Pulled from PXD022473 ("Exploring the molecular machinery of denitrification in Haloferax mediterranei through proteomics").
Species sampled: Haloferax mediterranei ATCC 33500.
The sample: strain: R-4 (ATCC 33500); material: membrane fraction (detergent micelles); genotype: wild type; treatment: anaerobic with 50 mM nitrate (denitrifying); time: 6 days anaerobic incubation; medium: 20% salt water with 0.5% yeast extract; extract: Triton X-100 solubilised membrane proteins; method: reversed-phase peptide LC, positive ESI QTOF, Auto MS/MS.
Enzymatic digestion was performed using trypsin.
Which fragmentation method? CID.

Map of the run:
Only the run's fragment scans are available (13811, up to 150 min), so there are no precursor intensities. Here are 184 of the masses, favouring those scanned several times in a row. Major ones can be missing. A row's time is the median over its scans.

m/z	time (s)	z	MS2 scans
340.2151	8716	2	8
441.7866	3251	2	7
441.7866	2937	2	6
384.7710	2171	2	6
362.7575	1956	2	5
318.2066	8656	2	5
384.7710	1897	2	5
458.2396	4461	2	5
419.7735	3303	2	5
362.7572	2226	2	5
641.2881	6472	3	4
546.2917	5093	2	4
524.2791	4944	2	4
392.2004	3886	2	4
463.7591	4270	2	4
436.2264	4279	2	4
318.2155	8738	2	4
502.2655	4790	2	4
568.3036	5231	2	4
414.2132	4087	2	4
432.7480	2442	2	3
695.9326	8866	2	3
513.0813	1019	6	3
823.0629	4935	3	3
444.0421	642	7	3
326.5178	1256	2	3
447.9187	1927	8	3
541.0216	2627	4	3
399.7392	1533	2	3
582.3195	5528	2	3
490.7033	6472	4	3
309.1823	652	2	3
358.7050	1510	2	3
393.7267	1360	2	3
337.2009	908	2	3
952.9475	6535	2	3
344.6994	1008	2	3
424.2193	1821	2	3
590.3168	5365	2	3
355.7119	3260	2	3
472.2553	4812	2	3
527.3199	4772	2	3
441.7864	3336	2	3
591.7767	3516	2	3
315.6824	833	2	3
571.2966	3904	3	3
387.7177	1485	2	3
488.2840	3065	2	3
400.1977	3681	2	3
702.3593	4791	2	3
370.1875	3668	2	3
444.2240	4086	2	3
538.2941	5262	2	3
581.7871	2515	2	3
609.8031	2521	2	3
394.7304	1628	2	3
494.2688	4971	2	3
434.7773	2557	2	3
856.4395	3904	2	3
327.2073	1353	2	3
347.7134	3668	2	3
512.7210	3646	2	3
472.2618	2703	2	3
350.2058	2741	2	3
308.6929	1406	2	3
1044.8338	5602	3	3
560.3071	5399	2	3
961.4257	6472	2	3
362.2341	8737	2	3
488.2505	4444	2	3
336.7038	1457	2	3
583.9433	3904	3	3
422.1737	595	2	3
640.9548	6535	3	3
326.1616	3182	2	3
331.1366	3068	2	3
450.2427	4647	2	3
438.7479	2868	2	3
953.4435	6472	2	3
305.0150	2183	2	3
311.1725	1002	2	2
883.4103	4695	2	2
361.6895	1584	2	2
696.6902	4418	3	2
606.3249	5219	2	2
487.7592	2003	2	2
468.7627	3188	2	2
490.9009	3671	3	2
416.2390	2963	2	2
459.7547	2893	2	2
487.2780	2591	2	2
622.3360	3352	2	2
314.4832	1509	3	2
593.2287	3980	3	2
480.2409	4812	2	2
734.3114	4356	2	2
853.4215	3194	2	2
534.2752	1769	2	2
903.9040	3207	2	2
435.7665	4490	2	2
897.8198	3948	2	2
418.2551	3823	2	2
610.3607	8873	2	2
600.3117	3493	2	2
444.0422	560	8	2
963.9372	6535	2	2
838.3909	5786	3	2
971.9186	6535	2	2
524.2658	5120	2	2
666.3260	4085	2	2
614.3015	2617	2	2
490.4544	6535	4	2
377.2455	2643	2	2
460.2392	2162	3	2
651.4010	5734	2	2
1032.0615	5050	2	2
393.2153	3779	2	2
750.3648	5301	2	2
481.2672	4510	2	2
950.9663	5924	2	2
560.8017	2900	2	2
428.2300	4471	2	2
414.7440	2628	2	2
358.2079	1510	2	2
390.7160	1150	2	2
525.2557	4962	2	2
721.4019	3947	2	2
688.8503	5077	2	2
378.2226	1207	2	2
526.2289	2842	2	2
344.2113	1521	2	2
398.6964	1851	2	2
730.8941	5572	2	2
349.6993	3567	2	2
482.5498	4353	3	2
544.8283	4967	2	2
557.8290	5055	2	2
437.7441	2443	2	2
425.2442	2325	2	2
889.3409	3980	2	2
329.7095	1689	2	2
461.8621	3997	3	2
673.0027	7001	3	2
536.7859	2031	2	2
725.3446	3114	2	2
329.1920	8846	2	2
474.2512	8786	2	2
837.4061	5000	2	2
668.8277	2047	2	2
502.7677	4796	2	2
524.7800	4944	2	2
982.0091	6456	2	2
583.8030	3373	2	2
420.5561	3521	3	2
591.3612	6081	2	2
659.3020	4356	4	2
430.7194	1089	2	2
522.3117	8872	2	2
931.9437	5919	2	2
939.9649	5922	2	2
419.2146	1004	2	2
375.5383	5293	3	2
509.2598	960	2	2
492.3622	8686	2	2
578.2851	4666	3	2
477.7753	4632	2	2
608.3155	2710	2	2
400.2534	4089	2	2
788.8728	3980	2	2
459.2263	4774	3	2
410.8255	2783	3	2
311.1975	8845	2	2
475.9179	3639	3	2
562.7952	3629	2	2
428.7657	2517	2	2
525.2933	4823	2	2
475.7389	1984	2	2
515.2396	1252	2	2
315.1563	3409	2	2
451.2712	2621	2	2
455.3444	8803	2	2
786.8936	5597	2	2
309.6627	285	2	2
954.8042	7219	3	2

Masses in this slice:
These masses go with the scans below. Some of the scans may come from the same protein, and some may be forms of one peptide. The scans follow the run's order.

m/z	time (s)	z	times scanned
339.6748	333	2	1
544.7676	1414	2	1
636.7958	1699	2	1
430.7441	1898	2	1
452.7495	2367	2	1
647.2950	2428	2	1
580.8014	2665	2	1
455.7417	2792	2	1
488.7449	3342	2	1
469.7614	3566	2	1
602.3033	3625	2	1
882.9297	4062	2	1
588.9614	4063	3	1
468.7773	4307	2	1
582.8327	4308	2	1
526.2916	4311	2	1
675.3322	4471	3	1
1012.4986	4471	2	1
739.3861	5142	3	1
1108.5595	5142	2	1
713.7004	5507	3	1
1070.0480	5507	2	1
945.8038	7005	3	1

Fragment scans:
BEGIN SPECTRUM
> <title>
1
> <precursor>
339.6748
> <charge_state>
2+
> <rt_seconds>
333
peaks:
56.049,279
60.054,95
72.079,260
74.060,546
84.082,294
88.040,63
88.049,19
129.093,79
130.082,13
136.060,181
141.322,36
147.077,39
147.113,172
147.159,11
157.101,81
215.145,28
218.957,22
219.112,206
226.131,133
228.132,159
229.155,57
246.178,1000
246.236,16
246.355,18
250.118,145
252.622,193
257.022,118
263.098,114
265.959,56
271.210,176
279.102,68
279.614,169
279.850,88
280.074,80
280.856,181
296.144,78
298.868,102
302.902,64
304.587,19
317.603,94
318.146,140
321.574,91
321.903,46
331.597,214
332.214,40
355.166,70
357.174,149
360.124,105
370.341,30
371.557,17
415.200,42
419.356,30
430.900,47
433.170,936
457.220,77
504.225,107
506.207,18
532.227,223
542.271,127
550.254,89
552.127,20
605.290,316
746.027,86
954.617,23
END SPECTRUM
Interpretation: no confident match

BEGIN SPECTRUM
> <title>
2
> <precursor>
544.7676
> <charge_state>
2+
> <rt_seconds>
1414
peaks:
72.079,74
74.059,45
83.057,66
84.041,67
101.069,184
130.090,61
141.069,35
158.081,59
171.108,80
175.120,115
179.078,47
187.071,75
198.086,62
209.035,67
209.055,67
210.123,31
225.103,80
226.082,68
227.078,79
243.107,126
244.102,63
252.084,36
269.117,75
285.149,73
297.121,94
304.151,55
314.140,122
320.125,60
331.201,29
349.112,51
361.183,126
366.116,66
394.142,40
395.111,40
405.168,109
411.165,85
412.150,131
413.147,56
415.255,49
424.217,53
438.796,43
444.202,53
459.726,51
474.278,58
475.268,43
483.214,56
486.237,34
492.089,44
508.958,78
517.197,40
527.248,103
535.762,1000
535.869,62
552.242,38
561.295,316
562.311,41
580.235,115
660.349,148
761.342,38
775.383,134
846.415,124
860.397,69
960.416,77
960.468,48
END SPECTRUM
Interpretation: QNADVSIGER
Confidence in the match: confident
Competing matches: n/a
From: AAA family ATPase (aaa, I3R764)
Peaks accounted for: 72.08 = immonium V; 101.07 = a1; 175.12 = y1; 187.07 = int AD; 226.08 = b2-NH3; 243.11 = b2; 297.12 = b3-NH3; 314.14 = b3; 361.18 = y3; 411.17 = b4-H2O; 412.15 = b4-NH3; 535.76 = prec-H2O(2+); 561.30 = y5; 660.35 = y6; 775.38 = y7; 846.42 = y8; 960.47 = y9

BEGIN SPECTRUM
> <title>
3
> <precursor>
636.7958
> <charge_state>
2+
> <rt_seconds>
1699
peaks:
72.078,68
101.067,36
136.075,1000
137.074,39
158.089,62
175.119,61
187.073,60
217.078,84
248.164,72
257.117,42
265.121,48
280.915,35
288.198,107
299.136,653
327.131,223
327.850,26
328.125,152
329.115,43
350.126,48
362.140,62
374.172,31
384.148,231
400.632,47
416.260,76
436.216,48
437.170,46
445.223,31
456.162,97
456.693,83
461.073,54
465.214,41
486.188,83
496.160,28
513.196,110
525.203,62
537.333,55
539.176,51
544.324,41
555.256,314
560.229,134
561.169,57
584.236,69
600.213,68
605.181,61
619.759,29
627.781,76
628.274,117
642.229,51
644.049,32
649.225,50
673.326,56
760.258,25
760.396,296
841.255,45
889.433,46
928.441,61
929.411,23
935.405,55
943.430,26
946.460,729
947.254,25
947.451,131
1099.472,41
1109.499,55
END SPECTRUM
Interpretation: YYGESEQQLR
Confidence in the match: confident
Competing matches: n/a
From: AAA family ATPase (aaa, I3R764)
Peaks accounted for: 136.08 = immonium Y; 175.12 = y1; 288.20 = y2; 299.14 = a2; 327.13 = b2; 416.26 = y3; 436.22 = y7-H2O(2+); 445.22 = y7(2+); 465.21 = y8-NH3(2+); 513.20 = b4; 544.32 = y4; 555.26 = y9(2+); 627.78 = prec-H2O(2+); 628.27 = prec-NH3(2+); 760.40 = y6; 889.43 = y7; 928.44 = y8-H2O; 946.46 = y8

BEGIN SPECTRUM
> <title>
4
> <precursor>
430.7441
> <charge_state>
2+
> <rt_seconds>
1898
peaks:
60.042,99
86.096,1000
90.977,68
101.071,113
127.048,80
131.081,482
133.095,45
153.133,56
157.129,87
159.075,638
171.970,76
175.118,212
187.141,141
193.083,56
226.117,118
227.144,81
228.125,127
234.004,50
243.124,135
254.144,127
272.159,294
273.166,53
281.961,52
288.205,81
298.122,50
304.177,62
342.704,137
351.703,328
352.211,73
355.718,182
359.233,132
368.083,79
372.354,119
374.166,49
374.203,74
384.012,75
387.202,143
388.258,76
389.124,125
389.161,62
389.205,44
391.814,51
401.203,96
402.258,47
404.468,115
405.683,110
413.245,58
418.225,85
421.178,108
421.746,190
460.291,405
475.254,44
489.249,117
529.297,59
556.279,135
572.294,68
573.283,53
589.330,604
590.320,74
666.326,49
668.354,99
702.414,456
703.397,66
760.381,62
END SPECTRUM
Interpretation: SAIETAIR
Confidence in the match: confident
Competing matches: n/a
From: DUF8130 domain-containing protein (HFX_0570, I3R235)
Peaks accounted for: 86.10 = immonium L/I; 131.08 = a2; 159.08 = b2; 175.12 = y1; 272.16 = b3; 288.21 = y2; 342.70 = y6-H2O(2+); 401.20 = b4; 421.75 = prec-H2O(2+); 460.29 = y4; 572.29 = y5-NH3; 573.28 = b6; 589.33 = y5; 668.35 = b7-H2O; 702.41 = y6

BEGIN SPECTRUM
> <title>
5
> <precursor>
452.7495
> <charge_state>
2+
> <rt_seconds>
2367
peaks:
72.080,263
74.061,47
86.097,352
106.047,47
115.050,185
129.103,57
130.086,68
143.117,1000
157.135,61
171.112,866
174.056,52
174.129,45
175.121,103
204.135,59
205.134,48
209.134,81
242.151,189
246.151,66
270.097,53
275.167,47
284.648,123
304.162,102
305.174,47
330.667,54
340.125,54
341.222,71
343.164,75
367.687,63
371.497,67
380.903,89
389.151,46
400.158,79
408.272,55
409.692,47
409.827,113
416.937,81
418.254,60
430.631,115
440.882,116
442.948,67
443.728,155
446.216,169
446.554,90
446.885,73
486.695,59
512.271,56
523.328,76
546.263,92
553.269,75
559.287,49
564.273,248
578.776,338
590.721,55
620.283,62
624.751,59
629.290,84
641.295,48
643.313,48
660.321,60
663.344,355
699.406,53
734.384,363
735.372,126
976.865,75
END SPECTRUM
Interpretation: GLAVC[+57.0215]SIGK
Confidence in the match: probable
Competing matches: n/a
From: DUF8130 domain-containing protein (HFX_0570, I3R235)
Peaks accounted for: 72.08 = immonium V; 86.10 = immonium L/I; 129.10 = y1-H2O; 130.09 = y1-NH3; 143.12 = a2; 171.11 = b2; 204.14 = y2; 242.15 = b3; 341.22 = b4; 546.26 = y5-H2O; 564.27 = y5; 663.34 = y6; 734.38 = y7

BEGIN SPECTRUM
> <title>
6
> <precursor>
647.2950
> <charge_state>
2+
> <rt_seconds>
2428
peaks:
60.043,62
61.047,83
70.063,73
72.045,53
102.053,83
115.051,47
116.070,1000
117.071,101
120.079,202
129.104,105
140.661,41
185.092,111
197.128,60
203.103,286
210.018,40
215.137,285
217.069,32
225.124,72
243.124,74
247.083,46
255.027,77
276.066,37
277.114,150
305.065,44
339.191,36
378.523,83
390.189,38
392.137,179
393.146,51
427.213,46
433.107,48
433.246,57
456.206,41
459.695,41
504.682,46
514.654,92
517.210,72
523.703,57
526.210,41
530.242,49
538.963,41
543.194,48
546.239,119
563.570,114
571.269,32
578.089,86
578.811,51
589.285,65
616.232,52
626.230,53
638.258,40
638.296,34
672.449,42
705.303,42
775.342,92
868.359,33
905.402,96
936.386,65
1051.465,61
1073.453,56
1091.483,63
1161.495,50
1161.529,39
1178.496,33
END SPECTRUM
Interpretation: EIFEDAKEESP
Confidence in the match: confident
Competing matches: n/a
From: AAA family ATPase (aaa, I3R764)
Peaks accounted for: 60.04 = immonium S; 70.06 = immonium P; 102.05 = a1; 116.07 = y1; 117.07 = y1 isotope; 120.08 = immonium F; 185.09 = y2-H2O; 203.10 = y2; 215.14 = a2; 225.12 = b2-H2O; 546.24 = b9(2+); 571.27 = y5-H2O; 589.29 = y5; 638.30 = prec-H2O(2+); 705.30 = b6; 775.34 = y7; 1051.47 = y9; 1091.48 = b9; 1161.50 = b10-NH3

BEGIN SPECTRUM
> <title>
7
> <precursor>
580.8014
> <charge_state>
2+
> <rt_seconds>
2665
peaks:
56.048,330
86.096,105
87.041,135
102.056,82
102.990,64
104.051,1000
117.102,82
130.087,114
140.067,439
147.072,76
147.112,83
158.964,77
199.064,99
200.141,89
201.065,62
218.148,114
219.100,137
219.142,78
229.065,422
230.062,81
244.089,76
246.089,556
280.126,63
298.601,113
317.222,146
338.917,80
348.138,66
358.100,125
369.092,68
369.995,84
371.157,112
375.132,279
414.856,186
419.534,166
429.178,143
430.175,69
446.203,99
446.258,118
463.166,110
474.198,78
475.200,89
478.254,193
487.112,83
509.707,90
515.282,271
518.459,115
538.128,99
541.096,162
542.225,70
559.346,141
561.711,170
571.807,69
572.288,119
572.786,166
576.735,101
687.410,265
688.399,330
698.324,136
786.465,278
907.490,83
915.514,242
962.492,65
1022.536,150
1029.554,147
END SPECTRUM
Interpretation: MNEVQLEVAK
Confidence in the match: confident
Competing matches: n/a
From: AAA family ATPase (aaa, I3R764)
Peaks accounted for: 86.10 = immonium L/I; 102.06 = immonium E; 104.05 = immonium M; 130.09 = y1-NH3; 147.11 = y1; 218.15 = y2; 229.07 = b2-NH3; 246.09 = b2; 317.22 = y3; 358.10 = b3-NH3; 375.13 = b3; 446.20 = a4; 446.26 = y4; 474.20 = b4; 515.28 = y9(2+); 559.35 = y5; 571.81 = prec-H2O(2+); 572.29 = prec-NH3(2+); 572.79 = prec-NH3(2+) isotope; 687.41 = y6; 698.32 = b6-NH3; 786.47 = y7; 915.51 = y8; 1029.55 = y9

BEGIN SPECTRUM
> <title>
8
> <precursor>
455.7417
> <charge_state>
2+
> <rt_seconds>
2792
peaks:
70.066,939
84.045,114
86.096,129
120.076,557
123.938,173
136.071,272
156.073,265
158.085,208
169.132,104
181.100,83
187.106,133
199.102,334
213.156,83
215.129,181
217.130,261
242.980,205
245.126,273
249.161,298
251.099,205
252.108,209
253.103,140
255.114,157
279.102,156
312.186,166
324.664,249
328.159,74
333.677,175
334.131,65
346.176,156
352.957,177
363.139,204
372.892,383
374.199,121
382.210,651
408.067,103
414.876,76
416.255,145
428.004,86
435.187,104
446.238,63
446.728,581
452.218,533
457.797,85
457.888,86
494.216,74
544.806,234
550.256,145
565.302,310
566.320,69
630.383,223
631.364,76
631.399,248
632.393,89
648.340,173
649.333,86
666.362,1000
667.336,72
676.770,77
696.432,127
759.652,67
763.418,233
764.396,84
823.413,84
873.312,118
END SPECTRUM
Interpretation: FPTIYNR
Confidence in the match: probable
Competing matches: n/a
From: Cation:proton antiporter (mnhG, I3R3G9)
Peaks accounted for: 70.07 = immonium P; 86.10 = immonium L/I; 217.13 = a2; 245.13 = b2; 328.16 = b3-H2O; 333.68 = y5(2+); 346.18 = b3; 382.21 = y6(2+); 446.73 = prec-H2O(2+); 452.22 = y3; 565.30 = y4; 648.34 = y5-H2O; 649.33 = y5-NH3; 666.36 = y5; 763.42 = y6

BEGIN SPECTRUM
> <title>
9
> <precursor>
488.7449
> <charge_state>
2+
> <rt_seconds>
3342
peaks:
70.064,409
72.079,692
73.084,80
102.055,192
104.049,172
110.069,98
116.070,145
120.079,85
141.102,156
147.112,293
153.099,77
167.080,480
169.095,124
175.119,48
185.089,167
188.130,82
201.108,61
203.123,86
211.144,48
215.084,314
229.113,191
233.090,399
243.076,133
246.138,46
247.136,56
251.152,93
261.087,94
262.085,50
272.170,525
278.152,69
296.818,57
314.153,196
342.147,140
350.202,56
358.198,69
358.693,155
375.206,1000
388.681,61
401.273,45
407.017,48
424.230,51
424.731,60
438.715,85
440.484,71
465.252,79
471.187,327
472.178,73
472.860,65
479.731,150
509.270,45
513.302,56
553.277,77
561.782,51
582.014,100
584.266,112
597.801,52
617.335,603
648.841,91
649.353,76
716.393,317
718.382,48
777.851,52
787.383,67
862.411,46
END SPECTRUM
Interpretation: EMVELPMK
Confidence in the match: confident
Competing matches: n/a
From: AAA family ATPase (aaa, I3R764)
Peaks accounted for: 70.06 = immonium P; 72.08 = immonium V; 73.08 = immonium V isotope; 102.06 = a1; 147.11 = y1; 211.14 = int LP; 243.08 = b2-H2O; 261.09 = b2; 278.15 = y2; 342.15 = b3-H2O; 375.21 = y3; 424.23 = y7(2+); 471.19 = b4-H2O; 479.73 = prec-H2O(2+); 584.27 = b5-H2O; 617.34 = y5; 716.39 = y6

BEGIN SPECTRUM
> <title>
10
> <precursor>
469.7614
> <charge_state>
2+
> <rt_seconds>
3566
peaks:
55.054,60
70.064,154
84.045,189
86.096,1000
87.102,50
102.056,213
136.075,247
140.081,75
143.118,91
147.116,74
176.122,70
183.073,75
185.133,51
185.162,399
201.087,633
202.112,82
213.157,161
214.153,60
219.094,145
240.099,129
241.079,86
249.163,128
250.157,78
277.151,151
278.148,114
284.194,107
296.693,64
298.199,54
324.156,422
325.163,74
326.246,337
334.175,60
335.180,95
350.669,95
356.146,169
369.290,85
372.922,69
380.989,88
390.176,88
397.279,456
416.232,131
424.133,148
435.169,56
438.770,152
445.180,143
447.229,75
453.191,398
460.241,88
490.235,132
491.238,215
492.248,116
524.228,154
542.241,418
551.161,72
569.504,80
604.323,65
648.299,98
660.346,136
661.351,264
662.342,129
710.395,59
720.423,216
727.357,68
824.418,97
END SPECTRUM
Interpretation: LVLAPPEEA
Confidence in the match: probable
Competing matches: n/a
From: AAA family ATPase (aaa, I3R764)
Peaks accounted for: 70.06 = immonium P; 84.05 = immonium E-H2O; 86.10 = immonium L/I; 185.16 = a2; 201.09 = y2-H2O; 213.16 = b2; 219.09 = y2; 284.19 = int VLA; 324.16 = int PPE; 326.25 = b3; 397.28 = b4; 445.18 = y4; 453.19 = int PPEE; 524.23 = y5-H2O; 542.24 = y5; 720.42 = b7

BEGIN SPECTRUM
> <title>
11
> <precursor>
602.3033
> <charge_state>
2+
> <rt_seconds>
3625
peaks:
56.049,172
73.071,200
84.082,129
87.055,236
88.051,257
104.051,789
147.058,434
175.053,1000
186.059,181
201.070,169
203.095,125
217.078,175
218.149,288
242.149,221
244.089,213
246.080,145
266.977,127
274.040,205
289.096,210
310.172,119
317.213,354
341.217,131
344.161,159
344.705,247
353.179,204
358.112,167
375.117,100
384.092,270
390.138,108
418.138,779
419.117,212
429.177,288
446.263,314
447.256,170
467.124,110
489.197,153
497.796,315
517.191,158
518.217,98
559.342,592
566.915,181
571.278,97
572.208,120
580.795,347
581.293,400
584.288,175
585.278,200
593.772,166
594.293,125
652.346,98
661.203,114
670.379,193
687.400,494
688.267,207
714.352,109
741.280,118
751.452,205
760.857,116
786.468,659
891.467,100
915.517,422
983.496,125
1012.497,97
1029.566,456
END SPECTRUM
Compared with scan 7, this peptide measures about 43.00 Da heavier. The peaks in common include scan 7's y2, y4, y5, y6, y7, y8 and y9. Moved by the same mass: that scan's b2 to 289.10, b3 to 418.14.
Interpretation: [+43.0058]-MNEVQLEVAK
Confidence in the match: probable
Competing matches: n/a
From: AAA family ATPase (aaa, I3R764)
Peaks accounted for: 87.06 = immonium N; 104.05 = immonium M; 147.06 = a1; 175.05 = b1; 218.15 = y2; 242.15 = int QL; 289.10 = b2; 317.21 = y3; 341.22 = int VQL; 390.14 = a3; 418.14 = b3; 446.26 = y4; 559.34 = y5; 670.38 = y6-NH3; 687.40 = y6; 786.47 = y7; 915.52 = y8; 1029.57 = y9

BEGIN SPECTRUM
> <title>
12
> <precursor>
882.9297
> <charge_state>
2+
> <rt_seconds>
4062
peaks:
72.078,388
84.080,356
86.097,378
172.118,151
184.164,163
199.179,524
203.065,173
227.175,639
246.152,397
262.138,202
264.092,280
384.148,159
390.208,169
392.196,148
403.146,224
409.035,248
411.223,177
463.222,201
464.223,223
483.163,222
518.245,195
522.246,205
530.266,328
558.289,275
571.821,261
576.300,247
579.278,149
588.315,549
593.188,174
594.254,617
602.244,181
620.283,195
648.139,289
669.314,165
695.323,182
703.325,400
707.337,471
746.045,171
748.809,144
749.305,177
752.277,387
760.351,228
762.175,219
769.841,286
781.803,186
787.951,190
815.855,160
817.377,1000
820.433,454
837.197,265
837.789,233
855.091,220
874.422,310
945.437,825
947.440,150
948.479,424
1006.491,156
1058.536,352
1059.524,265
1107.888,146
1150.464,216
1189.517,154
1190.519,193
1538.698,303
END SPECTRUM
Interpretation: IISDFMIQGGDPTGTGR
Confidence in the match: confident
Competing matches: n/a
From: peptidylprolyl isomerase (ppiB, I3R6V1)
Peaks accounted for: 86.10 = immonium L/I; 199.18 = a2; 203.07 = int SD; 227.18 = b2; 390.21 = y4; 411.22 = b4-H2O; 464.22 = y10-H2O(2+); 558.29 = b5-H2O; 576.30 = b5; 588.32 = y6; 703.33 = y7; 707.34 = b6; 760.35 = y8; 769.84 = y15(2+); 817.38 = y9; 820.43 = b7; 874.42 = prec-NH3(2+); 945.44 = y10; 948.48 = b8; 1058.54 = y11; 1538.70 = y15

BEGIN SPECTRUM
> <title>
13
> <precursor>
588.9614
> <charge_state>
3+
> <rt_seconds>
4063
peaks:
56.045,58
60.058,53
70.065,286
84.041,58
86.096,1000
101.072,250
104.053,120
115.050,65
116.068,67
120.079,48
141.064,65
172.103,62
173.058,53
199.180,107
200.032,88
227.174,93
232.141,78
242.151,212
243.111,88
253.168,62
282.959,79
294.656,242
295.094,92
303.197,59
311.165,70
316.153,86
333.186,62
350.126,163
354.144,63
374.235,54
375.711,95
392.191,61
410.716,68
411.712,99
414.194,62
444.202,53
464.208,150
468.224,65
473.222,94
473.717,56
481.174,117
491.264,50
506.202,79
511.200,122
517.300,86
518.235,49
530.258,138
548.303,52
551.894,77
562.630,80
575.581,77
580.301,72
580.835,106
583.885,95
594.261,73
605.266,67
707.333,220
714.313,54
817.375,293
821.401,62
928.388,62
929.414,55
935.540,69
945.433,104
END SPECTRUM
Same neutral mass as scan 12, in a different charge state and at about the same time. The peaks in common include scan 12's b2, b6, y9 and y10.
Interpretation: IISDFMIQGGDPTGTGR
Confidence in the match: probable
Competing matches: n/a
From: peptidylprolyl isomerase (ppiB, I3R6V1)
Peaks accounted for: 70.07 = immonium P; 86.10 = immonium L/I; 101.07 = immonium Q; 104.05 = immonium M; 115.05 = int GG; 120.08 = immonium F; 199.18 = a2; 227.17 = b2; 232.14 = y2; 242.15 = int IQ; 294.66 = y6(2+); 333.19 = y3; 414.19 = int PTGTG; 464.21 = y10-H2O(2+); 473.22 = y10(2+); 481.17 = int SDFM; 491.26 = y5; 707.33 = b6; 817.38 = y9; 928.39 = y10-NH3; 945.43 = y10

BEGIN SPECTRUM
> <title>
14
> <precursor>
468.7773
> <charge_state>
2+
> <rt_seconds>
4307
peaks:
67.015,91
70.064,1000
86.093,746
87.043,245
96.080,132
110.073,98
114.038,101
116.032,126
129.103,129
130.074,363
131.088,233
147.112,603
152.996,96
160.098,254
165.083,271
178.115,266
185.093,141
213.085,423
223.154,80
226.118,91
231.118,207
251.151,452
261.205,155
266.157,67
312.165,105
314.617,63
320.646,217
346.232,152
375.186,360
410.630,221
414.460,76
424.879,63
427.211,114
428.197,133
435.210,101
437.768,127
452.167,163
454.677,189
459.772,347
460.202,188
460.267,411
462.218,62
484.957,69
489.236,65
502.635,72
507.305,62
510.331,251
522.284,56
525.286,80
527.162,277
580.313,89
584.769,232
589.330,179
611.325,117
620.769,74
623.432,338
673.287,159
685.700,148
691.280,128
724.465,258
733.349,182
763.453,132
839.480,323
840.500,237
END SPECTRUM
Interpretation: PDTLLHLK
Confidence in the match: probable
Competing matches: n/a
From: AAA family ATPase (aaa, I3R764)
Peaks accounted for: 70.06 = immonium P; 86.09 = immonium L/I; 110.07 = immonium H; 129.10 = y1-H2O; 147.11 = y1; 185.09 = a2; 213.09 = b2; 427.21 = b4; 459.77 = prec-H2O(2+); 460.27 = prec-NH3(2+); 510.33 = y4; 522.28 = b5-H2O; 623.43 = y5; 724.47 = y6; 839.48 = y7

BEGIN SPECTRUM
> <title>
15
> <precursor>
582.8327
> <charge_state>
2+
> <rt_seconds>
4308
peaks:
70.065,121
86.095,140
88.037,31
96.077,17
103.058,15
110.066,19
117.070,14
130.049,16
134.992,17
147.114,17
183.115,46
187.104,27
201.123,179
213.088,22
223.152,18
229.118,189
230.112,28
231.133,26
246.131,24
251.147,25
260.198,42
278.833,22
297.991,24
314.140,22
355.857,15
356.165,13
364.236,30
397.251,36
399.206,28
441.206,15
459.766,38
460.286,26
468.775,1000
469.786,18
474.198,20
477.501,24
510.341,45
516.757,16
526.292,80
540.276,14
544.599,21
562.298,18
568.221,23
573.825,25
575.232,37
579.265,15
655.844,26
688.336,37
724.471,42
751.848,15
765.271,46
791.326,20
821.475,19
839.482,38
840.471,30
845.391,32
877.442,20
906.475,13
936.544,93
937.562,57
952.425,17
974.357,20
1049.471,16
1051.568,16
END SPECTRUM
Compared with scan 14, this peptide measures about 228.11 Da heavier. Recurring here: that scan's y1, y4, y6 and y7. Moved by the same mass: scan 14's b2 to 441.21 (b4 here).
Interpretation: LDPDTLLHLK
Confidence in the match: confident
Competing matches: n/a
From: AAA family ATPase (aaa, I3R764)
Peaks accounted for: 70.07 = immonium P; 86.10 = immonium L/I; 147.11 = y1; 201.12 = a2; 213.09 = int DP; 229.12 = b2; 260.20 = y2; 364.24 = int LLH; 397.25 = y3; 441.21 = b4; 459.77 = y8-H2O(2+); 468.78 = y8(2+); 510.34 = y4; 526.29 = y9(2+); 573.83 = prec-H2O(2+); 724.47 = y6; 821.48 = y7-H2O; 839.48 = y7; 936.54 = y8; 1051.57 = y9

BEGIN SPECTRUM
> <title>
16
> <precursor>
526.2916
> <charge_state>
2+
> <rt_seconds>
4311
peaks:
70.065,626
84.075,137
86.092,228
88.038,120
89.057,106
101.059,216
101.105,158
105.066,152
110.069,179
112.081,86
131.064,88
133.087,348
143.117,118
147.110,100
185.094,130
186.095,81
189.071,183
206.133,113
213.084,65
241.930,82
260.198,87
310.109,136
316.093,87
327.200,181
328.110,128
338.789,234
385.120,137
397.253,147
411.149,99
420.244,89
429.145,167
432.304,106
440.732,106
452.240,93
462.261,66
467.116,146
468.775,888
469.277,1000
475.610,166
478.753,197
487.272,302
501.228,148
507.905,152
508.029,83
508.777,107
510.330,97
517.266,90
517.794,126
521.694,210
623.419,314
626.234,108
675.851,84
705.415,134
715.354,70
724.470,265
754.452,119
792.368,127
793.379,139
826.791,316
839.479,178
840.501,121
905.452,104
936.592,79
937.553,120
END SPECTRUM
Against scan 15, this peptide measures about 113.08 Da lighter. The peaks in common include scan 15's y1, y2, y3, y4, y6, y7 and y8(2+).
Interpretation: DPDTLLHLK
Confidence in the match: confident
Competing matches: n/a
From: AAA family ATPase (aaa, I3R764)
Peaks accounted for: 70.07 = immonium P; 88.04 = a1; 101.11 = immonium K; 110.07 = immonium H; 147.11 = y1; 185.09 = a2; 213.08 = b2; 260.20 = y2; 310.11 = b3-H2O; 328.11 = b3; 397.25 = y3; 411.15 = b4-H2O; 420.24 = y7(2+); 468.78 = y8(2+); 469.28 = y8(2+) isotope; 510.33 = y4; 623.42 = y5; 724.47 = y6; 792.37 = b7; 839.48 = y7; 905.45 = b8

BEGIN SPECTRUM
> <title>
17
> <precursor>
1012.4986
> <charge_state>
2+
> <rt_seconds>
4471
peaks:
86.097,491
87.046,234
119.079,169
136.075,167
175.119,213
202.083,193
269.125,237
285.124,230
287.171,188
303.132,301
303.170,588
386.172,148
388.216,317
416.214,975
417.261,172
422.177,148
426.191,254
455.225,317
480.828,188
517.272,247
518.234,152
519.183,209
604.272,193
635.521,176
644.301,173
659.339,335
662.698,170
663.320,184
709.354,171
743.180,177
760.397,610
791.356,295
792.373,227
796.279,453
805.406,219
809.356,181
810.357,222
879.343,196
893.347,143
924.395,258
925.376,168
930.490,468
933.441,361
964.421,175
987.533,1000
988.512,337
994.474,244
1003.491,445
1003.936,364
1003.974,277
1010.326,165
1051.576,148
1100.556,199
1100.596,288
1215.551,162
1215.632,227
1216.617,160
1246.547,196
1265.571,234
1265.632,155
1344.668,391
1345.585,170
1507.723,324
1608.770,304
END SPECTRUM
Interpretation: TGSGITYEDIGGLTNEIQR
Confidence in the match: confident
Competing matches: n/a
From: AAA family ATPase (aaa, I3R764)
Peaks accounted for: 86.10 = immonium L/I; 136.08 = immonium Y; 175.12 = y1; 202.08 = int GSG; 285.12 = b4-H2O; 303.13 = b4; 388.22 = a5; 416.21 = b5; 659.34 = y5; 760.40 = y6; 791.36 = b8-H2O; 809.36 = b8; 924.40 = b9; 930.49 = y8; 987.53 = y9; 1003.49 = prec-H2O(2+); 1003.97 = prec-NH3(2+); 1100.60 = y10; 1215.63 = y11; 1344.67 = y12; 1507.72 = y13; 1608.77 = b16

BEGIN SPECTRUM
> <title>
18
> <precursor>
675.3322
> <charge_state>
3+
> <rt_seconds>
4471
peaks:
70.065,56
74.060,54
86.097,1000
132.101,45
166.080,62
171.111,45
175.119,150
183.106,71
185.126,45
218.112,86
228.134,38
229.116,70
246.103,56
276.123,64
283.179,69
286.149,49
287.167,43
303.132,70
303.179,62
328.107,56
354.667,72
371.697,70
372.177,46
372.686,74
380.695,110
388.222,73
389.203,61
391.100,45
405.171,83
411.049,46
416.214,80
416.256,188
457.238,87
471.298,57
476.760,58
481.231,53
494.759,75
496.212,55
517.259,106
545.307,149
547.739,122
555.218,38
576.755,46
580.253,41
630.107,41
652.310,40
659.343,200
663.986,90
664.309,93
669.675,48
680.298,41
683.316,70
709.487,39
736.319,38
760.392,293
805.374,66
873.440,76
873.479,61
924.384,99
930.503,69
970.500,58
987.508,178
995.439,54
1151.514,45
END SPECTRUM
The same neutral mass as scan 17, in a different charge state and at about the same time. The peaks in common include that scan's b4, b5, b9, y1, y5, y6 and y8.
Interpretation: TGSGITYEDIGGLTNEIQR
Confidence in the match: confident
Competing matches: n/a
From: AAA family ATPase (aaa, I3R764)
Peaks accounted for: 74.06 = a1; 86.10 = immonium L/I; 171.11 = int GI; 175.12 = y1; 218.11 = a3; 228.13 = int IGG; 229.12 = int DI; 286.15 = y2-NH3; 303.13 = b4; 303.18 = y2; 371.70 = y6-H2O(2+); 380.70 = y6(2+); 416.21 = b5; 416.26 = y3; 457.24 = y8-NH3(2+); 517.26 = b6; 545.31 = y4; 659.34 = y5; 760.39 = y6; 873.48 = y7; 924.38 = b9; 930.50 = y8; 970.50 = y9-NH3; 987.51 = y9; 1151.51 = b12

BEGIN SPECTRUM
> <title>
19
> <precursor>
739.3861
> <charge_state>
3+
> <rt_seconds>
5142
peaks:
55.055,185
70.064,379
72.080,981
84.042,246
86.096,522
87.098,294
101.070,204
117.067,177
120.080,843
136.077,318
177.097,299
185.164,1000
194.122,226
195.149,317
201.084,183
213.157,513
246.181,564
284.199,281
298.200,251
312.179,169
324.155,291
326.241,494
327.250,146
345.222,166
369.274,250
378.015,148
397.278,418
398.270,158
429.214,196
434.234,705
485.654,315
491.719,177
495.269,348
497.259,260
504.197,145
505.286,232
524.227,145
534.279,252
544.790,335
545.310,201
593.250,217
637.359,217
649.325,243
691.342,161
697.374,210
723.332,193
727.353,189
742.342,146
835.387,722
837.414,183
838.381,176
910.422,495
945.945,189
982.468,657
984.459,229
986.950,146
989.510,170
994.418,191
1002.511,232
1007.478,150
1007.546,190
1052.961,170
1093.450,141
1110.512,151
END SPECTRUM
Against scan 10, the neutral mass is about 1277.63 Da heavier. Recurring here: scan 10's b2, b3 and b4.
Interpretation: LVLAPPEEASVQFGSDAAGMVK
Confidence in the match: probable
Competing matches: n/a
From: AAA family ATPase (aaa, I3R764)
Peaks accounted for: 70.06 = immonium P; 72.08 = immonium V; 86.10 = immonium L/I; 101.07 = immonium Q; 120.08 = immonium F; 185.16 = a2; 195.15 = b2-H2O; 201.08 = int EA; 213.16 = b2; 246.18 = y2; 324.16 = int PPE; 326.24 = b3; 397.28 = b4; 434.23 = y4; 505.29 = y5; 691.34 = y7; 835.39 = y9; 910.42 = y18(2+); 945.95 = y19(2+); 982.47 = y10; 989.51 = b10-H2O; 1007.55 = b10; 1110.51 = y11

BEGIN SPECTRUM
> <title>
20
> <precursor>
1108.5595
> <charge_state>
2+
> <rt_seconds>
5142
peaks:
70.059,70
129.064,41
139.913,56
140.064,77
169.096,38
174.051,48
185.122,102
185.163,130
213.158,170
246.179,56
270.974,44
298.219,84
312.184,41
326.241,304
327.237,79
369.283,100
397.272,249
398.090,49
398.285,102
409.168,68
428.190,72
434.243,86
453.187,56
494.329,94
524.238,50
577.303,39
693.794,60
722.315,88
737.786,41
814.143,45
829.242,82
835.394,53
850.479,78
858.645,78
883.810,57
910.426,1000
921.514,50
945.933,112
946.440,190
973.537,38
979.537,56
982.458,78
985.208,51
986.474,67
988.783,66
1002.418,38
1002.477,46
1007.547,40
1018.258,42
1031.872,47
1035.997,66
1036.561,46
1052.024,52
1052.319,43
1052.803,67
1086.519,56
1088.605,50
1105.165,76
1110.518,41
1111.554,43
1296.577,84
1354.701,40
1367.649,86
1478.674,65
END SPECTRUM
Same neutral mass as scan 19, at another charge and at about the same time. Shared peaks include scan 19's b10, y2, y4, y9, y10, y11, y18(2+) and y19(2+).
Interpretation: LVLAPPEEASVQFGSDAAGMVK
Confidence in the match: confident
Competing matches: n/a
From: AAA family ATPase (aaa, I3R764)
Peaks accounted for: 129.06 = int AG; 169.10 = int AP; 185.16 = a2; 213.16 = b2; 246.18 = y2; 326.24 = b3; 369.28 = a4; 397.27 = b4; 434.24 = y4; 494.33 = b5; 835.39 = y9; 910.43 = y18(2+); 945.93 = y19(2+); 946.44 = y19(2+) isotope; 979.54 = a10; 982.46 = y10; 1002.48 = y20(2+); 1007.55 = b10; 1052.02 = y21(2+); 1088.61 = b11-H2O; 1110.52 = y11; 1367.65 = y14; 1478.67 = y15-H2O

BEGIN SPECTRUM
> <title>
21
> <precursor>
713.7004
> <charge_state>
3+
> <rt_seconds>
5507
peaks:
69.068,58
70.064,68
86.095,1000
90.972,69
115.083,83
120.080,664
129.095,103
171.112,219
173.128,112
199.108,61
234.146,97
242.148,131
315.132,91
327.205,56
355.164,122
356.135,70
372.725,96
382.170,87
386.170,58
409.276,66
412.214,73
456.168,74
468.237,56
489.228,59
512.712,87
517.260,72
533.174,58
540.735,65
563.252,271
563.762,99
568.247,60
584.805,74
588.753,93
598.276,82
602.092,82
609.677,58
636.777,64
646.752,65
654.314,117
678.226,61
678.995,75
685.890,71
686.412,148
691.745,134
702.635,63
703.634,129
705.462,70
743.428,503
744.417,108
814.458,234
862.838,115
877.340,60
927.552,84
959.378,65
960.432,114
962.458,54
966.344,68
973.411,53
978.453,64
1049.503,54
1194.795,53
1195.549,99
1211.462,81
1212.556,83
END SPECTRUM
Interpretation: AVANETSASFFSIAGPEIISK
Confidence in the match: probable
Competing matches: n/a
From: AAA family ATPase (aaa, I3R764)
Peaks accounted for: 70.06 = immonium P; 86.10 = immonium L/I; 120.08 = immonium F; 171.11 = b2; 234.15 = y2; 242.15 = b3; 315.13 = int ANE; 355.16 = int AGPE; 686.41 = y6; 743.43 = y7; 814.46 = y8; 927.55 = y9; 960.43 = b10-H2O; 978.45 = b10; 1195.55 = b12-NH3; 1212.56 = b12

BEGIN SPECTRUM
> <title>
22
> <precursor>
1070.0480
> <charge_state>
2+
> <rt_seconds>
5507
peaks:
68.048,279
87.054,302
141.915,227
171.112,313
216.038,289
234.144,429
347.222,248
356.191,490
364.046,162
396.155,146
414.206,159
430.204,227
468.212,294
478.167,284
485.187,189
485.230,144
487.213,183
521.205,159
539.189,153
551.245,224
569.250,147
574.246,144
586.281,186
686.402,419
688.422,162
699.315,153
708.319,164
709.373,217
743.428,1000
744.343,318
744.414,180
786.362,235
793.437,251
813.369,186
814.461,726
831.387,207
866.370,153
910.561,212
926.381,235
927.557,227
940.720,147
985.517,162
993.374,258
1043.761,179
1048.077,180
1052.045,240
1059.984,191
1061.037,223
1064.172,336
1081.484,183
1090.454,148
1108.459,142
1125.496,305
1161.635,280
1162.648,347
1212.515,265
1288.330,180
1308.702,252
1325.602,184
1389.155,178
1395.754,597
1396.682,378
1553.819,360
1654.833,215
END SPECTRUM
Same neutral mass as scan 21, at another charge and at about the same time. Recurring here: scan 21's b2, y2, y6, y7, y8 and y9.
Interpretation: AVANETSASFFSIAGPEIISK
Confidence in the match: confident
Competing matches: n/a
From: AAA family ATPase (aaa, I3R764)
Peaks accounted for: 87.05 = immonium N; 171.11 = b2; 234.14 = y2; 347.22 = y3; 356.19 = b4; 468.21 = b5-NH3; 485.23 = b5; 569.25 = b6-NH3; 586.28 = b6; 686.40 = y6; 743.43 = y7; 744.34 = b8; 813.37 = b9-H2O; 814.46 = y8; 831.39 = b9; 927.56 = y9; 1061.04 = prec-H2O(2+); 1161.64 = y11; 1162.65 = y11 isotope; 1308.70 = y12; 1395.75 = y13; 1396.68 = b14; 1553.82 = y15

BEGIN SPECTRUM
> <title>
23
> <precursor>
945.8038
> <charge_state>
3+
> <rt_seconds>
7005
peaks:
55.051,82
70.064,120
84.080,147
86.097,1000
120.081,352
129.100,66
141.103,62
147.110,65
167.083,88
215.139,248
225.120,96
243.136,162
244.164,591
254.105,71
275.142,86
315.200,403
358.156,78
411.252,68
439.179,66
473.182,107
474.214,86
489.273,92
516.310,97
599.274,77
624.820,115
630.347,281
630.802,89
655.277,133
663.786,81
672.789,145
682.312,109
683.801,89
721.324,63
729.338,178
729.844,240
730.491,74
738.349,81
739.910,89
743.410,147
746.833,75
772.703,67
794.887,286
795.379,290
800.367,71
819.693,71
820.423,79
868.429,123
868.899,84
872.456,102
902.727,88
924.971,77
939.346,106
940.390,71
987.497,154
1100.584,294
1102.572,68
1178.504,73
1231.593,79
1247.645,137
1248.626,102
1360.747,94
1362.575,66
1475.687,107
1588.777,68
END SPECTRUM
Interpretation: EIFEDAKEESPSIIFIDELDSIAPK
Confidence in the match: probable
Competing matches: n/a
From: AAA family ATPase (aaa, I3R764)
Peaks accounted for: 70.06 = immonium P; 84.08 = immonium K-NH3; 86.10 = immonium L/I; 120.08 = immonium F; 215.14 = a2; 225.12 = b2-H2O; 243.14 = b2; 244.16 = y2; 315.20 = y3; 489.27 = int IFID; 630.35 = y6; 672.79 = b12-H2O(2+); 729.34 = b13-H2O(2+); 729.84 = b13-NH3(2+); 738.35 = b13(2+); 794.89 = b14(2+); 868.43 = b15(2+); 872.46 = y8; 924.97 = b16(2+); 987.50 = y9; 1100.58 = y10; 1178.50 = b10; 1247.65 = y11; 1360.75 = y12; 1475.69 = b13; 1588.78 = b14

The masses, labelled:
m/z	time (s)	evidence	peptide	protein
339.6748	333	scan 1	unassigned	-
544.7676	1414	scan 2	QNADVSIGER	aaa
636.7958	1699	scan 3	YYGESEQQLR	aaa
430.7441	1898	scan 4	SAIETAIR	DUF8130 domain-containing protein (I3R235)
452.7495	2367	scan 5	GLAVC[+57.0215]SIGK	DUF8130 domain-containing protein (I3R235)
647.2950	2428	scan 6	EIFEDAKEESP	aaa
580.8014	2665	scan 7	MNEVQLEVAK	aaa
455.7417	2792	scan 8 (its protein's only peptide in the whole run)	FPTIYNR	mnhG (rests on one peptide)
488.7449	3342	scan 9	EMVELPMK	aaa
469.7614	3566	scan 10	LVLAPPEEA	aaa
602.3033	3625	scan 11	[+43.0058]-MNEVQLEVAK	aaa
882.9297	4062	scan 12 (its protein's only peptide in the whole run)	IISDFMIQGGDPTGTGR	ppiB (rests on one peptide)
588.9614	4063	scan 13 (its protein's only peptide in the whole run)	IISDFMIQGGDPTGTGR	ppiB (rests on one peptide)
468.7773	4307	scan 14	PDTLLHLK	aaa
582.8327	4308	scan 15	LDPDTLLHLK	aaa
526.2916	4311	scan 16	DPDTLLHLK	aaa
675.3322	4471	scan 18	TGSGITYEDIGGLTNEIQR	aaa
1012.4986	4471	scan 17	TGSGITYEDIGGLTNEIQR	aaa
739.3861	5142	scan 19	LVLAPPEEASVQFGSDAAGMVK	aaa
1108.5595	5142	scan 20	LVLAPPEEASVQFGSDAAGMVK	aaa
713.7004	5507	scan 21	AVANETSASFFSIAGPEIISK	aaa
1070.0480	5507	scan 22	AVANETSASFFSIAGPEIISK	aaa
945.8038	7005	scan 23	EIFEDAKEESPSIIFIDELDSIAPK	aaa

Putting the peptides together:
- Scans 2, 3, 6, 7, 9, 10, 11, 14, 15, 16, 17, 18, 19, 20, 21, 22 and 23: 13 peptides of AAA family ATPase (aaa, I3R764). These scans cover residues 1-10, 23-32, 72-81, 95-116, 182-200, 203-210 and 242-297 of its 742 residues.
- Scans 4 and 5: 2 peptides of DUF8130 domain-containing protein (HFX_0570, I3R235). These scans cover residues 129-136 and 259-267 of its 334 residues.